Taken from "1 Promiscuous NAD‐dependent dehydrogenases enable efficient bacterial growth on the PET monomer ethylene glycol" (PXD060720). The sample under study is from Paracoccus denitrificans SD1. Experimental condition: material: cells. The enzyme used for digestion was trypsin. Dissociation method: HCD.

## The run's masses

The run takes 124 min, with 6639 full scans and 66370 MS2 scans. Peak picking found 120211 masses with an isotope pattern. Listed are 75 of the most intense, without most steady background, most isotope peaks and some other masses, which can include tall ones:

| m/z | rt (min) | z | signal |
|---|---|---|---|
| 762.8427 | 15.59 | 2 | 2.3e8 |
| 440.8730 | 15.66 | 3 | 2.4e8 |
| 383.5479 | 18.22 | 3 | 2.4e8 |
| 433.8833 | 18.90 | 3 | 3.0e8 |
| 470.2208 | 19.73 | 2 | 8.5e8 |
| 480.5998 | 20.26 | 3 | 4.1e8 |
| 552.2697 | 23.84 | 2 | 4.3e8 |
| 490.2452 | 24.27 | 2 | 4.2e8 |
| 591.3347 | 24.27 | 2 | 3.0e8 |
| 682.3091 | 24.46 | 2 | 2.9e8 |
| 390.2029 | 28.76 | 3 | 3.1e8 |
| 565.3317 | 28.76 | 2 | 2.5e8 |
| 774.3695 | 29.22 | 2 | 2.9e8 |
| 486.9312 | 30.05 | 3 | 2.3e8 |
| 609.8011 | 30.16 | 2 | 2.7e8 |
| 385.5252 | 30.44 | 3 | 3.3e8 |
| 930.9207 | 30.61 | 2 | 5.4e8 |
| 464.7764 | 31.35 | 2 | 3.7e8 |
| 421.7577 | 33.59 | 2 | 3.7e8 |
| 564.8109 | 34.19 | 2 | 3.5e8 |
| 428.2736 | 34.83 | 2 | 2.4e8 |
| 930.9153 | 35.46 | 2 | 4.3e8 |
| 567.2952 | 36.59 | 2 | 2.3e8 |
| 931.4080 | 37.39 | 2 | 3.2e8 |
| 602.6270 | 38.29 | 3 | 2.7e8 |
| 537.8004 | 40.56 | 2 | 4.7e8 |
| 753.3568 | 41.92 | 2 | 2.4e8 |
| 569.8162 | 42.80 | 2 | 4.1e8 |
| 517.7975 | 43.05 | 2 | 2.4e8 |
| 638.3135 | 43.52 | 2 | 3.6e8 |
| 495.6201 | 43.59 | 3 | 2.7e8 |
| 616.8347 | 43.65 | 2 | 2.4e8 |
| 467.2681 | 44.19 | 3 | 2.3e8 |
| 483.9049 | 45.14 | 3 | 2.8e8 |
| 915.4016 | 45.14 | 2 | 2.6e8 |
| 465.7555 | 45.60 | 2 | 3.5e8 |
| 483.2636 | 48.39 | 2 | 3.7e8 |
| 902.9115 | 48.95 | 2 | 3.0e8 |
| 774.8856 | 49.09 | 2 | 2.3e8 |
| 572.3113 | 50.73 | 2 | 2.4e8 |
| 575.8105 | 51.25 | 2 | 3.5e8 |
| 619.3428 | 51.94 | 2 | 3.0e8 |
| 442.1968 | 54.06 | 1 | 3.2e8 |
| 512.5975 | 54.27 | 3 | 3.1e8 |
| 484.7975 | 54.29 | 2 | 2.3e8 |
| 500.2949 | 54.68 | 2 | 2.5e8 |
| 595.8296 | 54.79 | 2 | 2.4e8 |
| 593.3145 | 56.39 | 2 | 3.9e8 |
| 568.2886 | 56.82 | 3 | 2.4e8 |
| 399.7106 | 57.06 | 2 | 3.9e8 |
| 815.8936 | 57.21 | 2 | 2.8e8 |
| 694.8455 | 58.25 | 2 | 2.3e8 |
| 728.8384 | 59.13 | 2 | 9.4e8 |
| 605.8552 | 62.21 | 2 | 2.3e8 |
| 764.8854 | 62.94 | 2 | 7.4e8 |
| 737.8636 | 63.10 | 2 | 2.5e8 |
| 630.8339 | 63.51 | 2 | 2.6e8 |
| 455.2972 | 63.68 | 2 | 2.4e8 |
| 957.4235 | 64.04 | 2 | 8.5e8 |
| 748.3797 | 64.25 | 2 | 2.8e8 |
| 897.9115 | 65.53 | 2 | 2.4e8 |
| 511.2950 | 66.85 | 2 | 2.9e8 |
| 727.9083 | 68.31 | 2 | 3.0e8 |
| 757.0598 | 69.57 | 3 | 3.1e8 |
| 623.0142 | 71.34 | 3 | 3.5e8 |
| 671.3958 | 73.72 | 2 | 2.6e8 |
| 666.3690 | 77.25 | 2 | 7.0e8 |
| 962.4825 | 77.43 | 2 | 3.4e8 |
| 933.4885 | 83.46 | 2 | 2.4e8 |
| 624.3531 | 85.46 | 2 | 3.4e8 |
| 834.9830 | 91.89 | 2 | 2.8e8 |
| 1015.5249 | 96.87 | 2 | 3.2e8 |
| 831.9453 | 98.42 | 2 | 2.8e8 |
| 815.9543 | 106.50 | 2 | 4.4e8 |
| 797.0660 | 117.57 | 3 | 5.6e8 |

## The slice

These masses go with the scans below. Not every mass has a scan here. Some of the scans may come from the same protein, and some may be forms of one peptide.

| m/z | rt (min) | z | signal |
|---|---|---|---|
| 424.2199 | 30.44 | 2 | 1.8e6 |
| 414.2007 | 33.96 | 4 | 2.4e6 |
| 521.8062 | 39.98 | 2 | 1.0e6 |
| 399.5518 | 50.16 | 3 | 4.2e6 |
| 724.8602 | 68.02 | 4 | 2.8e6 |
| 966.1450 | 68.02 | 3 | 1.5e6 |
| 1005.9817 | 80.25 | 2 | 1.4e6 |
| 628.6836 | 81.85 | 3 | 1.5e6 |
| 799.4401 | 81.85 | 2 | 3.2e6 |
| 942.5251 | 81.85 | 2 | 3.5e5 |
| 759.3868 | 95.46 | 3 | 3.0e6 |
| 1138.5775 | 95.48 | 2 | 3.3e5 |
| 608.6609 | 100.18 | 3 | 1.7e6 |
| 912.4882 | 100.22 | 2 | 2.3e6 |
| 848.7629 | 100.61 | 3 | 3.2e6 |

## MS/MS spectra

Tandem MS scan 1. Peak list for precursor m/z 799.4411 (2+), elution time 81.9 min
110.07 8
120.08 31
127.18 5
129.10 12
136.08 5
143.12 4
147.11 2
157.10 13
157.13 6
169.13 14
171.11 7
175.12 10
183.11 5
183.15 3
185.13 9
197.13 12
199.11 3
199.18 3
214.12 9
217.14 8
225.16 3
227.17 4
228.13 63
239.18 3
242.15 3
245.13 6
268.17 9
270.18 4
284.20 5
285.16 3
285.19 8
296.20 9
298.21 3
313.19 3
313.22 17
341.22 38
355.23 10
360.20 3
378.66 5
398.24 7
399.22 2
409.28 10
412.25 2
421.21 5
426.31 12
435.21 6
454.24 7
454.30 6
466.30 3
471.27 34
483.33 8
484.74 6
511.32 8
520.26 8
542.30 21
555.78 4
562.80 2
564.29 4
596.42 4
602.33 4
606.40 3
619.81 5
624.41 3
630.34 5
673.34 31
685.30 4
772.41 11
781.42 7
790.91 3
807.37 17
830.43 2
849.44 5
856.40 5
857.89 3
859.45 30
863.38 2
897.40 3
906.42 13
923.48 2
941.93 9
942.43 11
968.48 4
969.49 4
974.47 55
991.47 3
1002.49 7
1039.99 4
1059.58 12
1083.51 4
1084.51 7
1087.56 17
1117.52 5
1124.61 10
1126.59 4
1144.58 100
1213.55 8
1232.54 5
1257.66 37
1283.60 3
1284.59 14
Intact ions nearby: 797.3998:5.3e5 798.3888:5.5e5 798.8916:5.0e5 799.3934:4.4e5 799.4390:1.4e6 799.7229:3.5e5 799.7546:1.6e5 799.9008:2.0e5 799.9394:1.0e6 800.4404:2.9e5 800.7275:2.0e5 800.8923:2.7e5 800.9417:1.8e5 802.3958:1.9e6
Possible identities:
* GVALLGIDSVMAPQAR (confident)
Protein: Alcohol dehydrogenase GroES domain protein (Pden_1107, A1B121)
Peak identities: 129.10 a2, 143.12 internal VA-CO, 157.10 b2, 157.13 internal AL-CO, 171.11 internal VA, 175.12 y1, 185.13 internal AL, 199.18 internal LL-CO, 227.17 internal LL, 228.13 b3, 284.20 internal VAL, 298.21 internal ALL, 313.22 a4, 341.22 b4, 355.23 internal ALLG, 399.22 internal LGID, 426.31 a5, 454.24 y4-NH3, 454.30 b5, 471.27 y4, 483.33 a6, 511.32 b6, 542.30 y5, 596.42 a7, 606.40 b7-H2O, 624.41 b7, 673.34 y6, 772.41 y7, 859.45 y8, 974.47 y9, 1087.56 y10, 1144.58 y11, 1257.66 y12

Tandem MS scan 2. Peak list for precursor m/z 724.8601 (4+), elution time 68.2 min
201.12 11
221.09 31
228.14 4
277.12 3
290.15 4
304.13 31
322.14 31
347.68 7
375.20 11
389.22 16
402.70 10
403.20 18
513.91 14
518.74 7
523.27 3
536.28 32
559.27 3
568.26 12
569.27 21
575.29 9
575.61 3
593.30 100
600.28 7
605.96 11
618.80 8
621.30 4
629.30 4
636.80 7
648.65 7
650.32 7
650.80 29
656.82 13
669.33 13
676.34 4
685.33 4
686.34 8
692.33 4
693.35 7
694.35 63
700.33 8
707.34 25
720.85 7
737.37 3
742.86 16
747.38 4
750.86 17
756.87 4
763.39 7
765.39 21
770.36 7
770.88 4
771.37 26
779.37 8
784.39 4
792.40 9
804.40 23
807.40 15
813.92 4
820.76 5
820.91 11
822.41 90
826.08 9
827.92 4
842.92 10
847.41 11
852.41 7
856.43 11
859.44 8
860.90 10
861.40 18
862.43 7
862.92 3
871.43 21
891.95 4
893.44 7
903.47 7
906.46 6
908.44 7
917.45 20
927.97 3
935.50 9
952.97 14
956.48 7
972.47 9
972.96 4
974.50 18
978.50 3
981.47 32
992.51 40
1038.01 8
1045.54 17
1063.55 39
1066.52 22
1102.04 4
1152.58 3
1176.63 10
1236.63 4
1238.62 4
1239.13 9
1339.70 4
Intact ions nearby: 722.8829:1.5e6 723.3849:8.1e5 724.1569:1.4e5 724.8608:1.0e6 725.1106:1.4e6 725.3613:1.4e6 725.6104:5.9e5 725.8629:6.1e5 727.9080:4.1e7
Possible identities:
* GYTVTAATGRPETHDYLAGLGATGFVDR (confident)
Protein: Alcohol dehydrogenase GroES domain protein (Pden_1107, A1B121)
Peak identities: 201.12 internal TV, 221.09 b2, 228.14 internal GLG, 290.15 y2, 304.13 b3-H2O, 322.14 b3, 347.68 y6++, 389.22 y3, 402.70 y8-H2O++, 403.20 b4-H2O, 523.27 y11-H2O++, 536.28 y4, 575.29 b6-H2O, 676.34 y6-H2O, 694.35 y6, 747.38 y7-H2O, 765.39 b8, 770.36 b15-H2O++, 779.37 b15++, 792.40 y23+++, 822.41 b9, 826.08 y24+++, 860.90 b16++, 861.40 b16++ isotope, 908.44 b17-H2O++, 917.45 b17++, 935.50 y9, 952.97 b18++, 972.47 b19-H2O++, 972.96 b19-NH3++, 974.50 y10-H2O, 978.50 b10, 981.47 b19++, 992.51 y10, 1038.01 b20++, 1045.54 y11-H2O, 1063.55 y11, 1066.52 b21++, 1102.04 b22++, 1152.58 b23++, 1176.63 y12, 1238.62 y24++, 1239.13 y24++ isotope, 1339.70 y13

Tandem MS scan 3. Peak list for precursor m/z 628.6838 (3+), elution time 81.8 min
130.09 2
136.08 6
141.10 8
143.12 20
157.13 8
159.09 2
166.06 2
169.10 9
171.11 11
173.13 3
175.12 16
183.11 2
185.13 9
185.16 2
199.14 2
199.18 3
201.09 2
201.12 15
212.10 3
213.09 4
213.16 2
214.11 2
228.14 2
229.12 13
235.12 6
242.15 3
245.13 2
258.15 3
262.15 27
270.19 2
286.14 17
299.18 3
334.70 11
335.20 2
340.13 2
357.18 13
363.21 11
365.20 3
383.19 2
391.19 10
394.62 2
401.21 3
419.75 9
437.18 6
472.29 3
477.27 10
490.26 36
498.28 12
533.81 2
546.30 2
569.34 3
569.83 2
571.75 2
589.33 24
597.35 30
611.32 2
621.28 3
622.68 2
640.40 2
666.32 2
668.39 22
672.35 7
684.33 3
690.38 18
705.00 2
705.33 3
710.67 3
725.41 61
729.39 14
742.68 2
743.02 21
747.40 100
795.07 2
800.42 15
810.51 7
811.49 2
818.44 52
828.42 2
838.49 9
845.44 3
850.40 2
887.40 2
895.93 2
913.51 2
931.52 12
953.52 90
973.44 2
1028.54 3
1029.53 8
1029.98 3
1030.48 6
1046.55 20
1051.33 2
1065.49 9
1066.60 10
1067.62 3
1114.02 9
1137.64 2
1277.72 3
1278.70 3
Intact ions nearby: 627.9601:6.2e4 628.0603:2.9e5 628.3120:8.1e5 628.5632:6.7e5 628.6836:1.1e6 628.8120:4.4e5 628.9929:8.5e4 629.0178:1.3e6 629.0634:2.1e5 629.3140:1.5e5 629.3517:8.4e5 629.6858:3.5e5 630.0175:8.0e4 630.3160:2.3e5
Possible identities:
* RLPMVAGIDLAGTVVESR (confident)
Protein: Alcohol dehydrogenase GroES domain protein (Pden_1107, A1B121)
Peak identities: 143.12 internal VA-CO, 157.13 internal LA-CO, 171.11 internal VA, 173.13 internal TV-CO, 175.12 y1, 183.11 internal TV-H2O, 185.13 internal LA, 199.14 internal VV, 201.12 internal TV, 228.14 internal VAG, 229.12 internal ID, 242.15 internal AGI, 245.13 y2-NH3, 258.15 internal GTV, 262.15 y2, 270.19 b2, 286.14 internal GID, 299.18 b5++, 334.70 b6++, 357.18 internal AGID, 363.21 b7++, 365.20 y7-H2O++, 391.19 y3, 401.21 y8-NH3++, 419.75 b8++, 477.27 b9++, 490.26 y4, 498.28 b4, 533.81 b10++, 589.33 y5, 597.35 b5, 622.68 prec-H2O+++, 640.40 a6, 668.39 b6, 690.38 y6, 725.41 b7, 729.39 y7-H2O, 747.40 y7, 800.42 y8-H2O, 810.51 a8, 818.44 y8, 838.49 b8, 913.51 y9-H2O, 931.52 y9, 953.52 b9, 1028.54 y10-H2O, 1046.55 y10, 1066.60 b10, 1137.64 b11

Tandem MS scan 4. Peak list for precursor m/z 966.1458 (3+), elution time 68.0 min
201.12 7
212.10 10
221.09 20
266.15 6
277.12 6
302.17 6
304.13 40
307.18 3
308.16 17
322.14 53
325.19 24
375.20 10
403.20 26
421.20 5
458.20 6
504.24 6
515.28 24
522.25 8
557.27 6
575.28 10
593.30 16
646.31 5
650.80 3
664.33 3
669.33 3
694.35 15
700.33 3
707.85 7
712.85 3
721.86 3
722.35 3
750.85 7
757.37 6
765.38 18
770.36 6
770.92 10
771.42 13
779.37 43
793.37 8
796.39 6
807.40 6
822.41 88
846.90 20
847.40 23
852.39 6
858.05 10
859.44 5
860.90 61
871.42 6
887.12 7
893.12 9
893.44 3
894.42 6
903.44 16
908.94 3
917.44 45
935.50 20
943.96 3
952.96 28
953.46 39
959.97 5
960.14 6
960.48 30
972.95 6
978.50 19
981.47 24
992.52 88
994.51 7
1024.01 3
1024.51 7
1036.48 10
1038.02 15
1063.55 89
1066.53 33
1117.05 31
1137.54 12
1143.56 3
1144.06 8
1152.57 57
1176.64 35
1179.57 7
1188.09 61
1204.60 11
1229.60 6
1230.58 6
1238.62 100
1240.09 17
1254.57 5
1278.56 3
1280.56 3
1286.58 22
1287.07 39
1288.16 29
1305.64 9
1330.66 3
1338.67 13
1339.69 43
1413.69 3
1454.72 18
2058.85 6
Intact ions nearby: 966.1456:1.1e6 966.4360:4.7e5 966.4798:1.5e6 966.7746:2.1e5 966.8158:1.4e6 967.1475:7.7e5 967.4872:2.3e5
Same neutral mass as scan 2, at another charge and at about the same time. Recurring here: scan 2's b23++, y6, y9, y10, y11, y12, y13 and y24++.
Possible identities:
* GYTVTAATGRPETHDYLAGLGATGFVDR (confident)
Protein: Alcohol dehydrogenase GroES domain protein (Pden_1107, A1B121)
Peak identities: 201.12 internal TV, 221.09 b2, 302.17 internal TVT, 304.13 b3-H2O, 322.14 b3, 403.20 b4-H2O, 421.20 b4, 504.24 b5-H2O, 522.25 b5, 575.28 b6-H2O, 593.30 b6, 646.31 b7-H2O, 664.33 b7, 694.35 y6, 712.85 b14-H2O++, 721.86 b14++, 765.38 b8, 770.36 b15-H2O++, 779.37 b15++, 796.39 y15++, 822.41 b9, 852.39 b16-NH3++, 860.90 b16++, 908.94 b17-NH3++, 917.44 b17++, 935.50 y9, 943.96 b18-H2O++, 952.96 b18++, 953.46 b18++ isotope, 959.97 y18++, 960.14 prec-H2O+++, 960.48 prec-NH3+++, 972.95 b19-NH3++, 978.50 b10, 981.47 b19++, 992.52 y10, 1038.02 b20++, 1063.55 y11, 1066.53 b21++, 1117.05 y21++, 1143.56 b23-H2O++, 1144.06 b23-NH3++, 1152.57 b23++, 1176.64 y12, 1179.57 y23-NH3++, 1188.09 y23++, 1204.60 b12, 1229.60 y24-H2O++, 1238.62 y24++, 1288.16 y25++, 1305.64 b13, 1338.67 y26++, 1339.69 y13, 1454.72 y14

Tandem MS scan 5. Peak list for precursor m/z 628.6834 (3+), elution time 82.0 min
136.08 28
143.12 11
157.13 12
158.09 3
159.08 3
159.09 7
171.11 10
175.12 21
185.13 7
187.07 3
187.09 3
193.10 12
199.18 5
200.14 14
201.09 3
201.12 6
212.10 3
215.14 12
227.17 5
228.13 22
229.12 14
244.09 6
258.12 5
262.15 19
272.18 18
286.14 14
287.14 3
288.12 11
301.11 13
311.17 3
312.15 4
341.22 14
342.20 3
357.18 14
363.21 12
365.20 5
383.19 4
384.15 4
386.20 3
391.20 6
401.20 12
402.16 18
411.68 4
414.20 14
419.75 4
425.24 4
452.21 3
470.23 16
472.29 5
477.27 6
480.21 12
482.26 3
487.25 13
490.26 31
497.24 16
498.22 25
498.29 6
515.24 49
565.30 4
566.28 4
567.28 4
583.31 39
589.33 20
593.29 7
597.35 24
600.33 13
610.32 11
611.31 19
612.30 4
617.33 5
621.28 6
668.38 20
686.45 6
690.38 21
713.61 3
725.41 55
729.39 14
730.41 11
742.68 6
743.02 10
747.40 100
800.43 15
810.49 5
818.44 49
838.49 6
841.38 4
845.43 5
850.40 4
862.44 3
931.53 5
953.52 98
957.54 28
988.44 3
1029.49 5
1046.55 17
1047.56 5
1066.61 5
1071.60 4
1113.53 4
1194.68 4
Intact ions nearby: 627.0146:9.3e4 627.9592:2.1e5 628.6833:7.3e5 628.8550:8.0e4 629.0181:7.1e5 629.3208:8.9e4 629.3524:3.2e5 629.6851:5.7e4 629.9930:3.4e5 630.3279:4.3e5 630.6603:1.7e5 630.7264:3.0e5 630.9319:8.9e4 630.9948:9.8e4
The same precursor as scan 3 and at about the same time. Recurring here: that scan's y3, y4, y5, y6, y7, y8, y9 and y10.
Possible identities:
* RLPMVAGIDLAGTVVESR (confident)
Protein: Alcohol dehydrogenase GroES domain protein (Pden_1107, A1B121)
Peak identities: 143.12 internal VA-CO, 157.13 internal LA-CO, 158.09 y1-NH3, 159.08 internal GT, 171.11 internal VA, 175.12 y1, 185.13 internal LA, 201.12 internal TV, 228.13 internal VAG, 229.12 internal ID, 262.15 y2, 286.14 internal GID, 341.22 internal VAGI, 342.20 internal IDL, 357.18 internal AGID, 363.21 b7++, 365.20 y7-H2O++, 391.20 y3, 401.20 y8-NH3++, 419.75 b8++, 477.27 b9++, 490.26 y4, 498.29 b4, 589.33 y5, 597.35 b5, 668.38 b6, 690.38 y6, 725.41 b7, 729.39 y7-H2O, 747.40 y7, 800.43 y8-H2O, 818.44 y8, 838.49 b8, 931.53 y9, 953.52 b9, 1046.55 y10, 1066.61 b10, 1194.68 b12

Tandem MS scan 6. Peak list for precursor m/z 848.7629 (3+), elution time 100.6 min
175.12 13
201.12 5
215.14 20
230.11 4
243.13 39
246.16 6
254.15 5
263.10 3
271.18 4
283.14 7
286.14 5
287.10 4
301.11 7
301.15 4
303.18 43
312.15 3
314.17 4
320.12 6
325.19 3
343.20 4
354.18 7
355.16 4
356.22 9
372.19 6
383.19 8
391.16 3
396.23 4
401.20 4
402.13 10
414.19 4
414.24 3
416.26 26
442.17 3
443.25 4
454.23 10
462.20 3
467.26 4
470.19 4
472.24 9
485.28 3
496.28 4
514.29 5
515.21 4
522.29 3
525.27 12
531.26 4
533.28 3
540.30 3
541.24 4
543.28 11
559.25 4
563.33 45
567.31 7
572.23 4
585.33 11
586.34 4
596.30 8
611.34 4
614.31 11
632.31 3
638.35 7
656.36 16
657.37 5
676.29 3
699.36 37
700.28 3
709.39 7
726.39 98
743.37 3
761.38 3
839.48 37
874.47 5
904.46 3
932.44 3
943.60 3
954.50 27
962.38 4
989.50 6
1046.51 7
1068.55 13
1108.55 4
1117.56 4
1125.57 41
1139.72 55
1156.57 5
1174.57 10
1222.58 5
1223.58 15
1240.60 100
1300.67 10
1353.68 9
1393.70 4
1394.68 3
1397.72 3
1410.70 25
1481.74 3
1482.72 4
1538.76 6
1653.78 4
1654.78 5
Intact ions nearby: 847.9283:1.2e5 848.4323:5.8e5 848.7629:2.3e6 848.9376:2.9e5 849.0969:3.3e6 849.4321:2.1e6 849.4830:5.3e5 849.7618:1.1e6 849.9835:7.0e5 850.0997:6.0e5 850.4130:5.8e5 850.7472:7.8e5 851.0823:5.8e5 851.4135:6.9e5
Possible identities: no peptide assigned

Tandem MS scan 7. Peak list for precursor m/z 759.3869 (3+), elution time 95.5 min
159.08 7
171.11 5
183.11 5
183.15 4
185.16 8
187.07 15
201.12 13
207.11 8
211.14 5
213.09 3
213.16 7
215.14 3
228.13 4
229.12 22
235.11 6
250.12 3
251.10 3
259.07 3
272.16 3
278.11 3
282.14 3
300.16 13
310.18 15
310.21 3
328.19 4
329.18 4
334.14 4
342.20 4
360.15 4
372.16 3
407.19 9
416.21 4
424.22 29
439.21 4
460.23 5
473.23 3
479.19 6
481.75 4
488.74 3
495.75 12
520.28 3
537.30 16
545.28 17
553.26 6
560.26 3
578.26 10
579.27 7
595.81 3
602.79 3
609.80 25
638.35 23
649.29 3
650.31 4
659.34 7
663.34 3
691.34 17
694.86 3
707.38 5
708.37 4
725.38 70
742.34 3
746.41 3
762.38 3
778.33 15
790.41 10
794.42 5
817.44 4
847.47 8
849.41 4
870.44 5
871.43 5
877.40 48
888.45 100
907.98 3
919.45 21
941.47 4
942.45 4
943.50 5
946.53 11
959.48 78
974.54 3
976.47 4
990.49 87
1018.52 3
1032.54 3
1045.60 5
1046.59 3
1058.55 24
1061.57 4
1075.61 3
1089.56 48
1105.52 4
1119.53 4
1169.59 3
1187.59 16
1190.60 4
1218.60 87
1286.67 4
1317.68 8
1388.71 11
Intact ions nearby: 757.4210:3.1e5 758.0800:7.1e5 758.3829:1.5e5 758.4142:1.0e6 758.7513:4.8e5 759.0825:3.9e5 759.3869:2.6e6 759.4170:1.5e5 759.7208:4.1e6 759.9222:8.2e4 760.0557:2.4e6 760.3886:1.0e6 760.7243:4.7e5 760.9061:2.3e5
Possible identities:
* DALPDHEVLVEVAYSTLNYK (confident)
Protein: Alcohol dehydrogenase GroES domain protein (Pden_1107, A1B121)
Peak identities: 159.08 a2, 171.11 internal VA, 183.15 internal LP-CO, 185.16 internal VL-CO, 187.07 b2, 201.12 internal EV-CO, 207.11 internal AY-CO, 211.14 internal LP, 213.09 internal PD, 213.16 internal VL, 215.14 internal TL, 228.13 internal LN, 229.12 internal EV, 235.11 internal AY, 250.12 internal NY-CO, 251.10 internal YS, 272.16 a3, 278.11 internal NY, 282.14 b3-H2O, 300.16 b3, 310.18 y2, 328.19 internal VEV, 329.18 internal TLN, 342.20 internal EVL, 407.19 y3-NH3, 416.21 internal STLN, 424.22 y3, 439.21 b8++, 479.19 internal PDHE, 495.75 b9++, 520.28 y4-NH3, 537.30 y4, 545.28 b10++, 578.26 internal PDHEV, 609.80 b11++, 638.35 y5, 649.29 b6, 659.34 b12++, 691.34 internal PDHEVL, 694.86 b13++, 707.38 y6-H2O, 725.38 y6, 778.33 b7, 849.41 a8, 871.43 y7-NH3, 877.40 b8, 888.45 y7, 941.47 y8-H2O, 942.45 y8-NH3, 959.48 y8, 990.49 b9, 1058.55 y9, 1089.56 b10, 1169.59 y10-H2O, 1187.59 y10, 1218.60 b11, 1286.67 y11, 1388.71 b13

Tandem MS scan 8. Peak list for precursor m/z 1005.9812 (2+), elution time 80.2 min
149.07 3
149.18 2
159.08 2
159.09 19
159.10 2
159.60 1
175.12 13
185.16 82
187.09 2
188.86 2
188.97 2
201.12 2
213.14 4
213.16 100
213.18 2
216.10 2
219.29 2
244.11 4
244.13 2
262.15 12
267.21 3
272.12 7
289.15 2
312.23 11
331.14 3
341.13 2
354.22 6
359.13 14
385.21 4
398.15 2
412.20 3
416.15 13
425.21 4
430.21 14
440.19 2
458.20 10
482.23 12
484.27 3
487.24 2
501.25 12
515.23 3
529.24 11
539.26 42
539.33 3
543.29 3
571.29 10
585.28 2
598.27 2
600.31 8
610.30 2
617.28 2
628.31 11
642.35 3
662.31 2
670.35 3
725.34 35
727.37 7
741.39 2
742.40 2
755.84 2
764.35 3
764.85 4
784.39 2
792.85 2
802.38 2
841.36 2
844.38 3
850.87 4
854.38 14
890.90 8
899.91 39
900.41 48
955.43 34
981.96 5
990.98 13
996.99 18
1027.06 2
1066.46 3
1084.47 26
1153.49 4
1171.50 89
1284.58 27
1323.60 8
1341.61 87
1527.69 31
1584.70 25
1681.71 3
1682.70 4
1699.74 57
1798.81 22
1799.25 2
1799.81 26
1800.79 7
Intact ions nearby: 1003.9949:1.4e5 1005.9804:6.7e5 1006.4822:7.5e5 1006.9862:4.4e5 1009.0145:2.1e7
Possible identities:
* VIVN[+0.9840]GWGLSETEWGGYSR (confident)
Protein: Alcohol dehydrogenase GroES domain protein (Pden_1107, A1B121)
Peak identities: 159.09 imm W, 175.12 y1, 185.16 a2, 201.12 internal LS, 213.16 b2, 244.11 internal GW, 262.15 y2, 272.12 internal VN[+0.9840]G, 312.23 b3, 359.13 internal N[+0.9840]GW, 385.21 internal IVN[+0.9840]G, 416.15 internal N[+0.9840]GWG, 425.21 y3, 458.20 internal VN[+0.9840]GW, 482.23 y4, 484.27 b5, 539.26 y5, 662.31 y12-H2O++, 670.35 b6, 725.34 y6, 727.37 b7, 755.84 y13-NH3++, 764.35 y13++, 764.85 y13++ isotope, 792.85 y14++, 841.36 y15-H2O++, 854.38 y7, 890.90 y16-H2O++, 899.91 y16++, 900.41 y16++ isotope, 955.43 y8, 1066.46 y9-H2O, 1084.47 y9, 1153.49 y10-H2O, 1171.50 y10, 1284.58 y11, 1323.60 y12-H2O, 1341.61 y12, 1527.69 y13, 1584.70 y14, 1681.71 y15-H2O, 1682.70 y15-NH3, 1699.74 y15, 1798.81 y16, 1799.81 y16 isotope

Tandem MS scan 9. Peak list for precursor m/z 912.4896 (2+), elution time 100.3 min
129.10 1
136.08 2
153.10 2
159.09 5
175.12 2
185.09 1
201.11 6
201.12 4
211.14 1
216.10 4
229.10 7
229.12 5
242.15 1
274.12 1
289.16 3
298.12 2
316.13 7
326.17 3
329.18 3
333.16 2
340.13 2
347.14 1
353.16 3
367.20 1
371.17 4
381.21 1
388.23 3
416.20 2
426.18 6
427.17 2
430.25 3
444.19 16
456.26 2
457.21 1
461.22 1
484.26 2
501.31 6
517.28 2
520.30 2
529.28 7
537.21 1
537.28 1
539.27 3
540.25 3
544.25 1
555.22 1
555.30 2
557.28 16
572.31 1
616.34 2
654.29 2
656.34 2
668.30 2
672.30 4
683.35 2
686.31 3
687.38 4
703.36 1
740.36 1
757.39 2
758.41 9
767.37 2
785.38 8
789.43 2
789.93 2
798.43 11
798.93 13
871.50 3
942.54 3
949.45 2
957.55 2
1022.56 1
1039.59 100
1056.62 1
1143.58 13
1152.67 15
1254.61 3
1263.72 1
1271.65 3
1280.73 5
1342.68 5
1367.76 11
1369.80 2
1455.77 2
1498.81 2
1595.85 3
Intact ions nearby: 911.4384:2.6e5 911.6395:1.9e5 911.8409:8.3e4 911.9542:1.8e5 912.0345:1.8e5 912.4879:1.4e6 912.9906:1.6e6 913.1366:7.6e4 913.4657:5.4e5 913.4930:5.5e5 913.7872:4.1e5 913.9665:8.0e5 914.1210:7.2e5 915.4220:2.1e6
Possible identities:
* VEPMSQLPALAADIVGGR (confident)
Protein: Alcohol dehydrogenase GroES domain protein (Pden_1107, A1B121)
Peak identities: 175.12 y1, 201.11 internal PM-CO, 201.12 a2, 211.14 internal LP, 216.10 internal SQ, 229.10 internal PM, 229.12 b2, 242.15 internal QL, 289.16 y3, 298.12 internal PMS-H2O, 316.13 internal PMS, 326.17 b3, 329.18 internal SQL, 347.14 internal MSQ, 388.23 y4, 444.19 internal PMSQ, 457.21 b4, 501.31 y5, 520.30 y11++, 544.25 b5, 557.28 internal PMSQL, 616.34 y6, 654.29 b6-H2O, 672.30 b6, 687.38 y7, 757.39 a7, 758.41 y8, 767.37 b7-H2O, 785.38 b7, 789.43 y16-H2O++, 789.93 y16-NH3++, 798.43 y16++, 798.93 y16++ isotope, 871.50 y9, 942.54 y10, 1022.56 y11-NH3, 1039.59 y11, 1152.67 y12, 1263.72 y13-NH3, 1280.73 y13, 1367.76 y14, 1498.81 y15, 1595.85 y16

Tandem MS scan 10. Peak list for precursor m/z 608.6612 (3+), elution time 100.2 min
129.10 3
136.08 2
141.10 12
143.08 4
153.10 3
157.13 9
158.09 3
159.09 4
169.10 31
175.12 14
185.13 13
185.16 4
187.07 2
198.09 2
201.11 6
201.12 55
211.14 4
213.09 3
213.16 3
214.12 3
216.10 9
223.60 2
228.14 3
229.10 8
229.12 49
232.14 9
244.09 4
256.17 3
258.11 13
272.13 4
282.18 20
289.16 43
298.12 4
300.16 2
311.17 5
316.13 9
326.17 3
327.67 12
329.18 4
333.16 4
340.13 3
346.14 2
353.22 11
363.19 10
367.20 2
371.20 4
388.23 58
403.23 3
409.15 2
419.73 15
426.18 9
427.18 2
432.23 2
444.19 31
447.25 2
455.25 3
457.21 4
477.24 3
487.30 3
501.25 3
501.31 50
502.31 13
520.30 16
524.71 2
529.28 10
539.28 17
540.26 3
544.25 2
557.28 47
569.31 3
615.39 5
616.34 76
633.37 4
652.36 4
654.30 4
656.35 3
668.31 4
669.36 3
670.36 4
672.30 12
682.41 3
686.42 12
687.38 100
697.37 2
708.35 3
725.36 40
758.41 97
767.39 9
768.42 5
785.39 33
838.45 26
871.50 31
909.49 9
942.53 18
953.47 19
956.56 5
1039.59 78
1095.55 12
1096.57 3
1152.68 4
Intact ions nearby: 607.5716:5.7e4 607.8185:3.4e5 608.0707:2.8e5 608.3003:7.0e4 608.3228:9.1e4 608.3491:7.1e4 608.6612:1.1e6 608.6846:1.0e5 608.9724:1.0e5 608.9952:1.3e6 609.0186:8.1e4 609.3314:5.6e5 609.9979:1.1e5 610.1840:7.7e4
Same neutral mass as scan 9, in a different charge state and at about the same time. The peaks in common include that scan's y6, y7, y8, y9, y10, y11, y11++ and y12.
Possible identities:
* VEPMSQLPALAADIVGGR (confident)
Protein: Alcohol dehydrogenase GroES domain protein (Pden_1107, A1B121)
Peak identities: 141.10 internal PA-CO, 143.08 internal AA, 157.13 internal AL-CO, 158.09 y1-NH3, 169.10 internal PA, 175.12 y1, 185.13 internal AL, 185.16 internal IV-CO, 187.07 internal AD, 198.09 internal SQ-H2O, 201.11 internal PM-CO, 201.12 a2, 211.14 internal LP, 213.16 internal IV, 214.12 internal VGG, 216.10 internal SQ, 229.10 internal PM, 229.12 b2, 232.14 y2, 256.17 internal ALA, 258.11 internal AAD, 272.13 y3-NH3, 282.18 internal LPA, 289.16 y3, 298.12 internal PMS-H2O, 300.16 y6-NH3++, 311.17 internal SQL-H2O, 316.13 internal PMS, 326.17 b3, 329.18 internal SQL, 353.22 internal PALA, 388.23 y4, 444.19 internal PMSQ, 457.21 b4, 501.31 y5, 520.30 y11++, 539.28 internal PALAAD, 544.25 b5, 557.28 internal PMSQL, 616.34 y6, 654.30 b6-H2O, 669.36 y7-H2O, 670.36 y7-NH3, 672.30 b6, 687.38 y7, 758.41 y8, 785.39 b7, 871.50 y9, 942.53 y10, 953.47 b9, 1039.59 y11, 1152.68 y12

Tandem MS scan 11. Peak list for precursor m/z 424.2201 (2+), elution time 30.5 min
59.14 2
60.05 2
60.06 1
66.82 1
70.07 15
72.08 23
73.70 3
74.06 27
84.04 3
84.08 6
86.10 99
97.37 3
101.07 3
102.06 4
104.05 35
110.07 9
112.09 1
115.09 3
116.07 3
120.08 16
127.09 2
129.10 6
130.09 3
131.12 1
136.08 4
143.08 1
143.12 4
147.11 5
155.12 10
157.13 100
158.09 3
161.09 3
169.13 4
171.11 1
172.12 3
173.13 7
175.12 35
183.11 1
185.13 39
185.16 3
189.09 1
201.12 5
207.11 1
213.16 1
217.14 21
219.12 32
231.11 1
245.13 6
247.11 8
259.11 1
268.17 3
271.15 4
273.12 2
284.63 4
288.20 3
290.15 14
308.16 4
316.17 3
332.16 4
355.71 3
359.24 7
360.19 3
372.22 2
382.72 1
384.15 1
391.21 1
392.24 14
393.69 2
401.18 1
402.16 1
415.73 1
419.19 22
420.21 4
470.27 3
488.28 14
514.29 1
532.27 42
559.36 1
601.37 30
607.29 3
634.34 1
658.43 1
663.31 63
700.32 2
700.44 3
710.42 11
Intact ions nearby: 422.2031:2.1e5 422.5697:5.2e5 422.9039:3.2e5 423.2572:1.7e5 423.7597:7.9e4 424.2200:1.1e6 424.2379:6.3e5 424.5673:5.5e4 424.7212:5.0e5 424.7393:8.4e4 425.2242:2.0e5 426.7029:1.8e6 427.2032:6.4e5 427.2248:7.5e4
Possible identities:
* ALMIEDR (confident)
Protein: Alcohol dehydrogenase GroES domain protein (Pden_1107, A1B121)
Peak identities: 84.04 imm E-H2O, 86.10 imm L/I, 102.06 imm E, 104.05 imm M, 112.09 imm R-NH3, 157.13 a2, 158.09 y1-NH3, 175.12 y1, 185.13 b2, 217.14 internal LM-CO, 245.13 internal LM, 273.12 y2-NH3, 290.15 y2, 316.17 b3, 332.16 y5++, 401.18 y3-H2O, 402.16 y3-NH3, 419.19 y3, 532.27 y4, 663.31 y5

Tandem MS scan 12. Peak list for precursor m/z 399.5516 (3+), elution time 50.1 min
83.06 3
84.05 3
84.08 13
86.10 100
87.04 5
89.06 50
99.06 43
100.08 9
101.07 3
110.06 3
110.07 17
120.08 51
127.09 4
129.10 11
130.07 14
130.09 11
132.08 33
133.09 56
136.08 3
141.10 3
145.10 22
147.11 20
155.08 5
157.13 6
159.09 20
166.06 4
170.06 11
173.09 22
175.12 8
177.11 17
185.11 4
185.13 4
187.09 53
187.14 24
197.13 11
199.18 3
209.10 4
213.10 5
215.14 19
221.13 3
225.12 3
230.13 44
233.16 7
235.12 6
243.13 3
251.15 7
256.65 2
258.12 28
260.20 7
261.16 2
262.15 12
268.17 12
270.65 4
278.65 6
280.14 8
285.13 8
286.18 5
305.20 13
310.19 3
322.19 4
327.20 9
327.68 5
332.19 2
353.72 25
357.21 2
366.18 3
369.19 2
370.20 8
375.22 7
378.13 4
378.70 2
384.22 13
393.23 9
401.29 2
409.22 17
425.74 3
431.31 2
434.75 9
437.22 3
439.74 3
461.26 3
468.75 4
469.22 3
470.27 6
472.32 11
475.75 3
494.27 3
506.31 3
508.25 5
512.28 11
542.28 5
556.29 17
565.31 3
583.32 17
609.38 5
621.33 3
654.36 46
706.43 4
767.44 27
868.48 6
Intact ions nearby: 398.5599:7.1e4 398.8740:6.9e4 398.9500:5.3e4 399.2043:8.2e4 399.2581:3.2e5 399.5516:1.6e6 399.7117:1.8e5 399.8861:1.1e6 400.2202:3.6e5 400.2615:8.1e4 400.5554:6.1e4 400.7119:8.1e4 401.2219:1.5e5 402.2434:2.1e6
Possible identities:
* AWATLAAHLDK (confident)
Protein: Alcohol dehydrogenase GroES domain protein (Pden_1107, A1B121)
Peak identities: 84.08 imm K-NH3, 86.10 imm L/I, 110.07 imm H, 129.10 y1-H2O, 130.09 y1-NH3, 147.11 y1, 159.09 imm W, 230.13 a2, 256.65 y4++, 258.12 b2, 280.14 internal AAH, 322.19 internal AHL, 327.68 y6++, 357.21 y3-H2O, 366.18 internal HLD, 375.22 y3, 384.22 y7++, 393.23 internal LAAH, 425.74 y8-H2O++, 434.75 y8++, 437.22 internal AHLD, 461.26 y9-H2O++, 470.27 y9++, 494.27 y4-H2O, 512.28 y4, 565.31 y5-H2O, 583.32 y5, 654.36 y6, 767.44 y7, 868.48 y8
Probably co-isolated: IFDDPHALIR, charge 3, m/z 399.55; its peaks: 175.12 y1, 261.16 b2, 401.29 y3, 472.32 y4, 609.38 y5, 706.43 y6

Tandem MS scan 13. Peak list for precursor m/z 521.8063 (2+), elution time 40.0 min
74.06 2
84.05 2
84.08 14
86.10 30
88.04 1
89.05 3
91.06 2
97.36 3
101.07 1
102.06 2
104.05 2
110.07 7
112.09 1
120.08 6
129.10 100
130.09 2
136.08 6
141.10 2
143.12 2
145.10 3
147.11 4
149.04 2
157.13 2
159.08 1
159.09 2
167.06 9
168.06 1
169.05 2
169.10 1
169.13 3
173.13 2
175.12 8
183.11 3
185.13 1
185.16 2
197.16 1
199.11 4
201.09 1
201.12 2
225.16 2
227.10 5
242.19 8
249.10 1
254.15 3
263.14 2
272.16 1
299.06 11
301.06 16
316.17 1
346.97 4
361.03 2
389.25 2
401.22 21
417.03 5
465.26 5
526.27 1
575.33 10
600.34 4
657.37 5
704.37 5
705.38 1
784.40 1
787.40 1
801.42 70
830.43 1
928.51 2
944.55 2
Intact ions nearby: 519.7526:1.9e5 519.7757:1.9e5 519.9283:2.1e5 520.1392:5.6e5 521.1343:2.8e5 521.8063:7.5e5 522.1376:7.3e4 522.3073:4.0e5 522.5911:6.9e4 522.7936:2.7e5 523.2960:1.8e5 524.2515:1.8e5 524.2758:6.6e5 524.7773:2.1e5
Possible identities:
* LKPEWLTR (confident)
Protein: Alcohol dehydrogenase GroES domain protein (Pden_1107, A1B121)
Peak identities: 74.06 imm T, 84.05 imm E-H2O, 84.08 imm K-NH3, 86.10 imm L/I, 102.06 imm E, 112.09 imm R-NH3, 159.09 imm W, 175.12 y1, 225.16 b2-NH3, 242.19 b2, 389.25 y3, 401.22 y6++, 465.26 y7++, 526.27 internal PEWL, 575.33 y4, 704.37 y5, 784.40 y6-NH3, 801.42 y6

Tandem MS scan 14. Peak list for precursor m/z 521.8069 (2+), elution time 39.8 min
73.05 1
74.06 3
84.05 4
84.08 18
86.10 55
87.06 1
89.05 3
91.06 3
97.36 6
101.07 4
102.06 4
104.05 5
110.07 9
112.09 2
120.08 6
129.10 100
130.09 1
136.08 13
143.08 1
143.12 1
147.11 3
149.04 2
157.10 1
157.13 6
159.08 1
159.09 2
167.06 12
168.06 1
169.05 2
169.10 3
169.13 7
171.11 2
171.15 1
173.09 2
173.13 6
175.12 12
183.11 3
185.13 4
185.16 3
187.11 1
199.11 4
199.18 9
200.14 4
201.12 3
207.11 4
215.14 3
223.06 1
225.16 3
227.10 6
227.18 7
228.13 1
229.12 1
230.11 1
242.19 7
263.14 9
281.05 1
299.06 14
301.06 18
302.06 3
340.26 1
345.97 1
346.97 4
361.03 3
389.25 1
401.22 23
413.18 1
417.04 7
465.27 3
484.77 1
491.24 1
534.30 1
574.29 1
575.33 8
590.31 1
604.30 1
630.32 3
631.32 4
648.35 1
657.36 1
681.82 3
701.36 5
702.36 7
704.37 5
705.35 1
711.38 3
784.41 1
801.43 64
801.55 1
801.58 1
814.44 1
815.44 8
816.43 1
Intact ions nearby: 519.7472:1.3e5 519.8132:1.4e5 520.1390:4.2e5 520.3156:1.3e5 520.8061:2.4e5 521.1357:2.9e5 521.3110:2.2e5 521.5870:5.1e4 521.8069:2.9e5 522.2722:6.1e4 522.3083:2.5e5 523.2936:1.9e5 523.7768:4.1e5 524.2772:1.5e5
The same precursor as scan 13 and at about the same time. Recurring here: that scan's b2, y1, y3, y4, y5, y6, y6++ and y7++.
Possible identities:
* LKPEWLTR (confident)
Protein: Alcohol dehydrogenase GroES domain protein (Pden_1107, A1B121)
Peak identities: 74.06 imm T, 84.05 imm E-H2O, 84.08 imm K-NH3, 86.10 imm L/I, 102.06 imm E, 112.09 imm R-NH3, 159.09 imm W, 175.12 y1, 225.16 b2-NH3, 242.19 b2, 389.25 y3, 401.22 y6++, 413.18 internal PEW, 465.27 y7++, 575.33 y4, 704.37 y5, 784.41 y6-NH3, 801.43 y6

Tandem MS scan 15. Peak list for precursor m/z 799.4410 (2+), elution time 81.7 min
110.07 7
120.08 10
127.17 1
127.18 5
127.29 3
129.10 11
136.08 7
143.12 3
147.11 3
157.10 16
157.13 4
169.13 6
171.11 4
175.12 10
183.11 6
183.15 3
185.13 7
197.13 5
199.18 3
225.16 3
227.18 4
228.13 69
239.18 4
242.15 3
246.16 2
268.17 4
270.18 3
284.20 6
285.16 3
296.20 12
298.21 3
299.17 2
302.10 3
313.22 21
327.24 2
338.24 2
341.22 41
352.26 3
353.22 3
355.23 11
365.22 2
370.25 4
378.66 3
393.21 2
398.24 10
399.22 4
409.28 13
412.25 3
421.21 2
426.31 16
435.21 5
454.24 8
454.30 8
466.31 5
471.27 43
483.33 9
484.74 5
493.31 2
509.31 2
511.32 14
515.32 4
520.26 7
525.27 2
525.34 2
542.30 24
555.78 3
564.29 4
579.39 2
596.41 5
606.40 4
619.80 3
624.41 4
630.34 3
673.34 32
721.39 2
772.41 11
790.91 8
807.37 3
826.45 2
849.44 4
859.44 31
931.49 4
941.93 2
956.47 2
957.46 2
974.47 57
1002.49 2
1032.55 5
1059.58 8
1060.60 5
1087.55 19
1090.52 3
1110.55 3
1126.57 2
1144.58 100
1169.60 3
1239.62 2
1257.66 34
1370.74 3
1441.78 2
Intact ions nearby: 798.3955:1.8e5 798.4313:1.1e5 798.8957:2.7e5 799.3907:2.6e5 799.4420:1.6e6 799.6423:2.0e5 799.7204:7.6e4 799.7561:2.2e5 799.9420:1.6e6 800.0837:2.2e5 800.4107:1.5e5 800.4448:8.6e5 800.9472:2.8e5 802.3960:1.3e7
Same precursor as scan 1 and at about the same time. Recurring here: that scan's y5, y6, y7, y8, y9, y10, y11 and y12.
Possible identities:
* GVALLGIDSVMAPQAR (confident)
Protein: Alcohol dehydrogenase GroES domain protein (Pden_1107, A1B121)
Peak identities: 129.10 a2, 143.12 internal VA-CO, 157.10 b2, 157.13 internal AL-CO, 171.11 internal VA, 175.12 y1, 185.13 internal AL, 199.18 internal LL-CO, 227.18 internal LL, 228.13 b3, 246.16 y2, 284.20 internal VAL, 298.21 internal ALL, 313.22 a4, 341.22 b4, 355.23 internal ALLG, 399.22 internal LGID, 426.31 a5, 454.24 y4-NH3, 454.30 b5, 471.27 y4, 483.33 a6, 493.31 b6-H2O, 511.32 b6, 525.27 y5-NH3, 542.30 y5, 596.41 a7, 606.40 b7-H2O, 624.41 b7, 673.34 y6, 721.39 y14++, 772.41 y7, 859.44 y8, 956.47 y9-H2O, 974.47 y9, 1087.55 y10, 1126.57 y11-H2O, 1144.58 y11, 1257.66 y12, 1370.74 y13, 1441.78 y14

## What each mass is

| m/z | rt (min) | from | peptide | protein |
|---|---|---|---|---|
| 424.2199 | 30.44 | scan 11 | ALMIEDR | Alcohol dehydrogenase GroES domain protein (A1B121) |
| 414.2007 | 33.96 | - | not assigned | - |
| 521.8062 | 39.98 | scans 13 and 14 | LKPEWLTR | Alcohol dehydrogenase GroES domain protein (A1B121) |
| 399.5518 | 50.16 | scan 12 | AWATLAAHLDK | Alcohol dehydrogenase GroES domain protein (A1B121) |
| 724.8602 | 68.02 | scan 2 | GYTVTAATGRPETHDYLAGLGATGFVDR | Alcohol dehydrogenase GroES domain protein (A1B121) |
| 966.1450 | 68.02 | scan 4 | GYTVTAATGRPETHDYLAGLGATGFVDR | Alcohol dehydrogenase GroES domain protein (A1B121) |
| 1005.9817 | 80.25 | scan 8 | VIVN[+0.9840]GWGLSETEWGGYSR | Alcohol dehydrogenase GroES domain protein (A1B121) |
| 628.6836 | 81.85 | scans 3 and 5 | RLPMVAGIDLAGTVVESR | Alcohol dehydrogenase GroES domain protein (A1B121) |
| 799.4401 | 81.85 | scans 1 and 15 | GVALLGIDSVMAPQAR | Alcohol dehydrogenase GroES domain protein (A1B121) |
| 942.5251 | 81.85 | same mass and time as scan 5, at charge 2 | RLPMVAGIDLAGTVVESR | Alcohol dehydrogenase GroES domain protein (A1B121) |
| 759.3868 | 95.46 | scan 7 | DALPDHEVLVEVAYSTLNYK | Alcohol dehydrogenase GroES domain protein (A1B121) |
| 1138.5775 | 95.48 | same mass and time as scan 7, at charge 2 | DALPDHEVLVEVAYSTLNYK | Alcohol dehydrogenase GroES domain protein (A1B121) |
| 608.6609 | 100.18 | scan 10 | VEPMSQLPALAADIVGGR | Alcohol dehydrogenase GroES domain protein (A1B121) |
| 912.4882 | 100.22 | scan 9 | VEPMSQLPALAADIVGGR | Alcohol dehydrogenase GroES domain protein (A1B121) |
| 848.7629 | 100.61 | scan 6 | not assigned | - |

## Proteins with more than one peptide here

- Scans 1, 2, 3, 4, 5, 7, 8, 9, 10, 11, 12, 13, 14 and 15: 9 peptides of Alcohol dehydrogenase GroES domain protein (Pden_1107, A1B121). These scans cover residues 7-13, 27-46, 60-77, 87-104, 108-115, 176-203, 265-280, 284-294 and 303-320 of its 331 residues.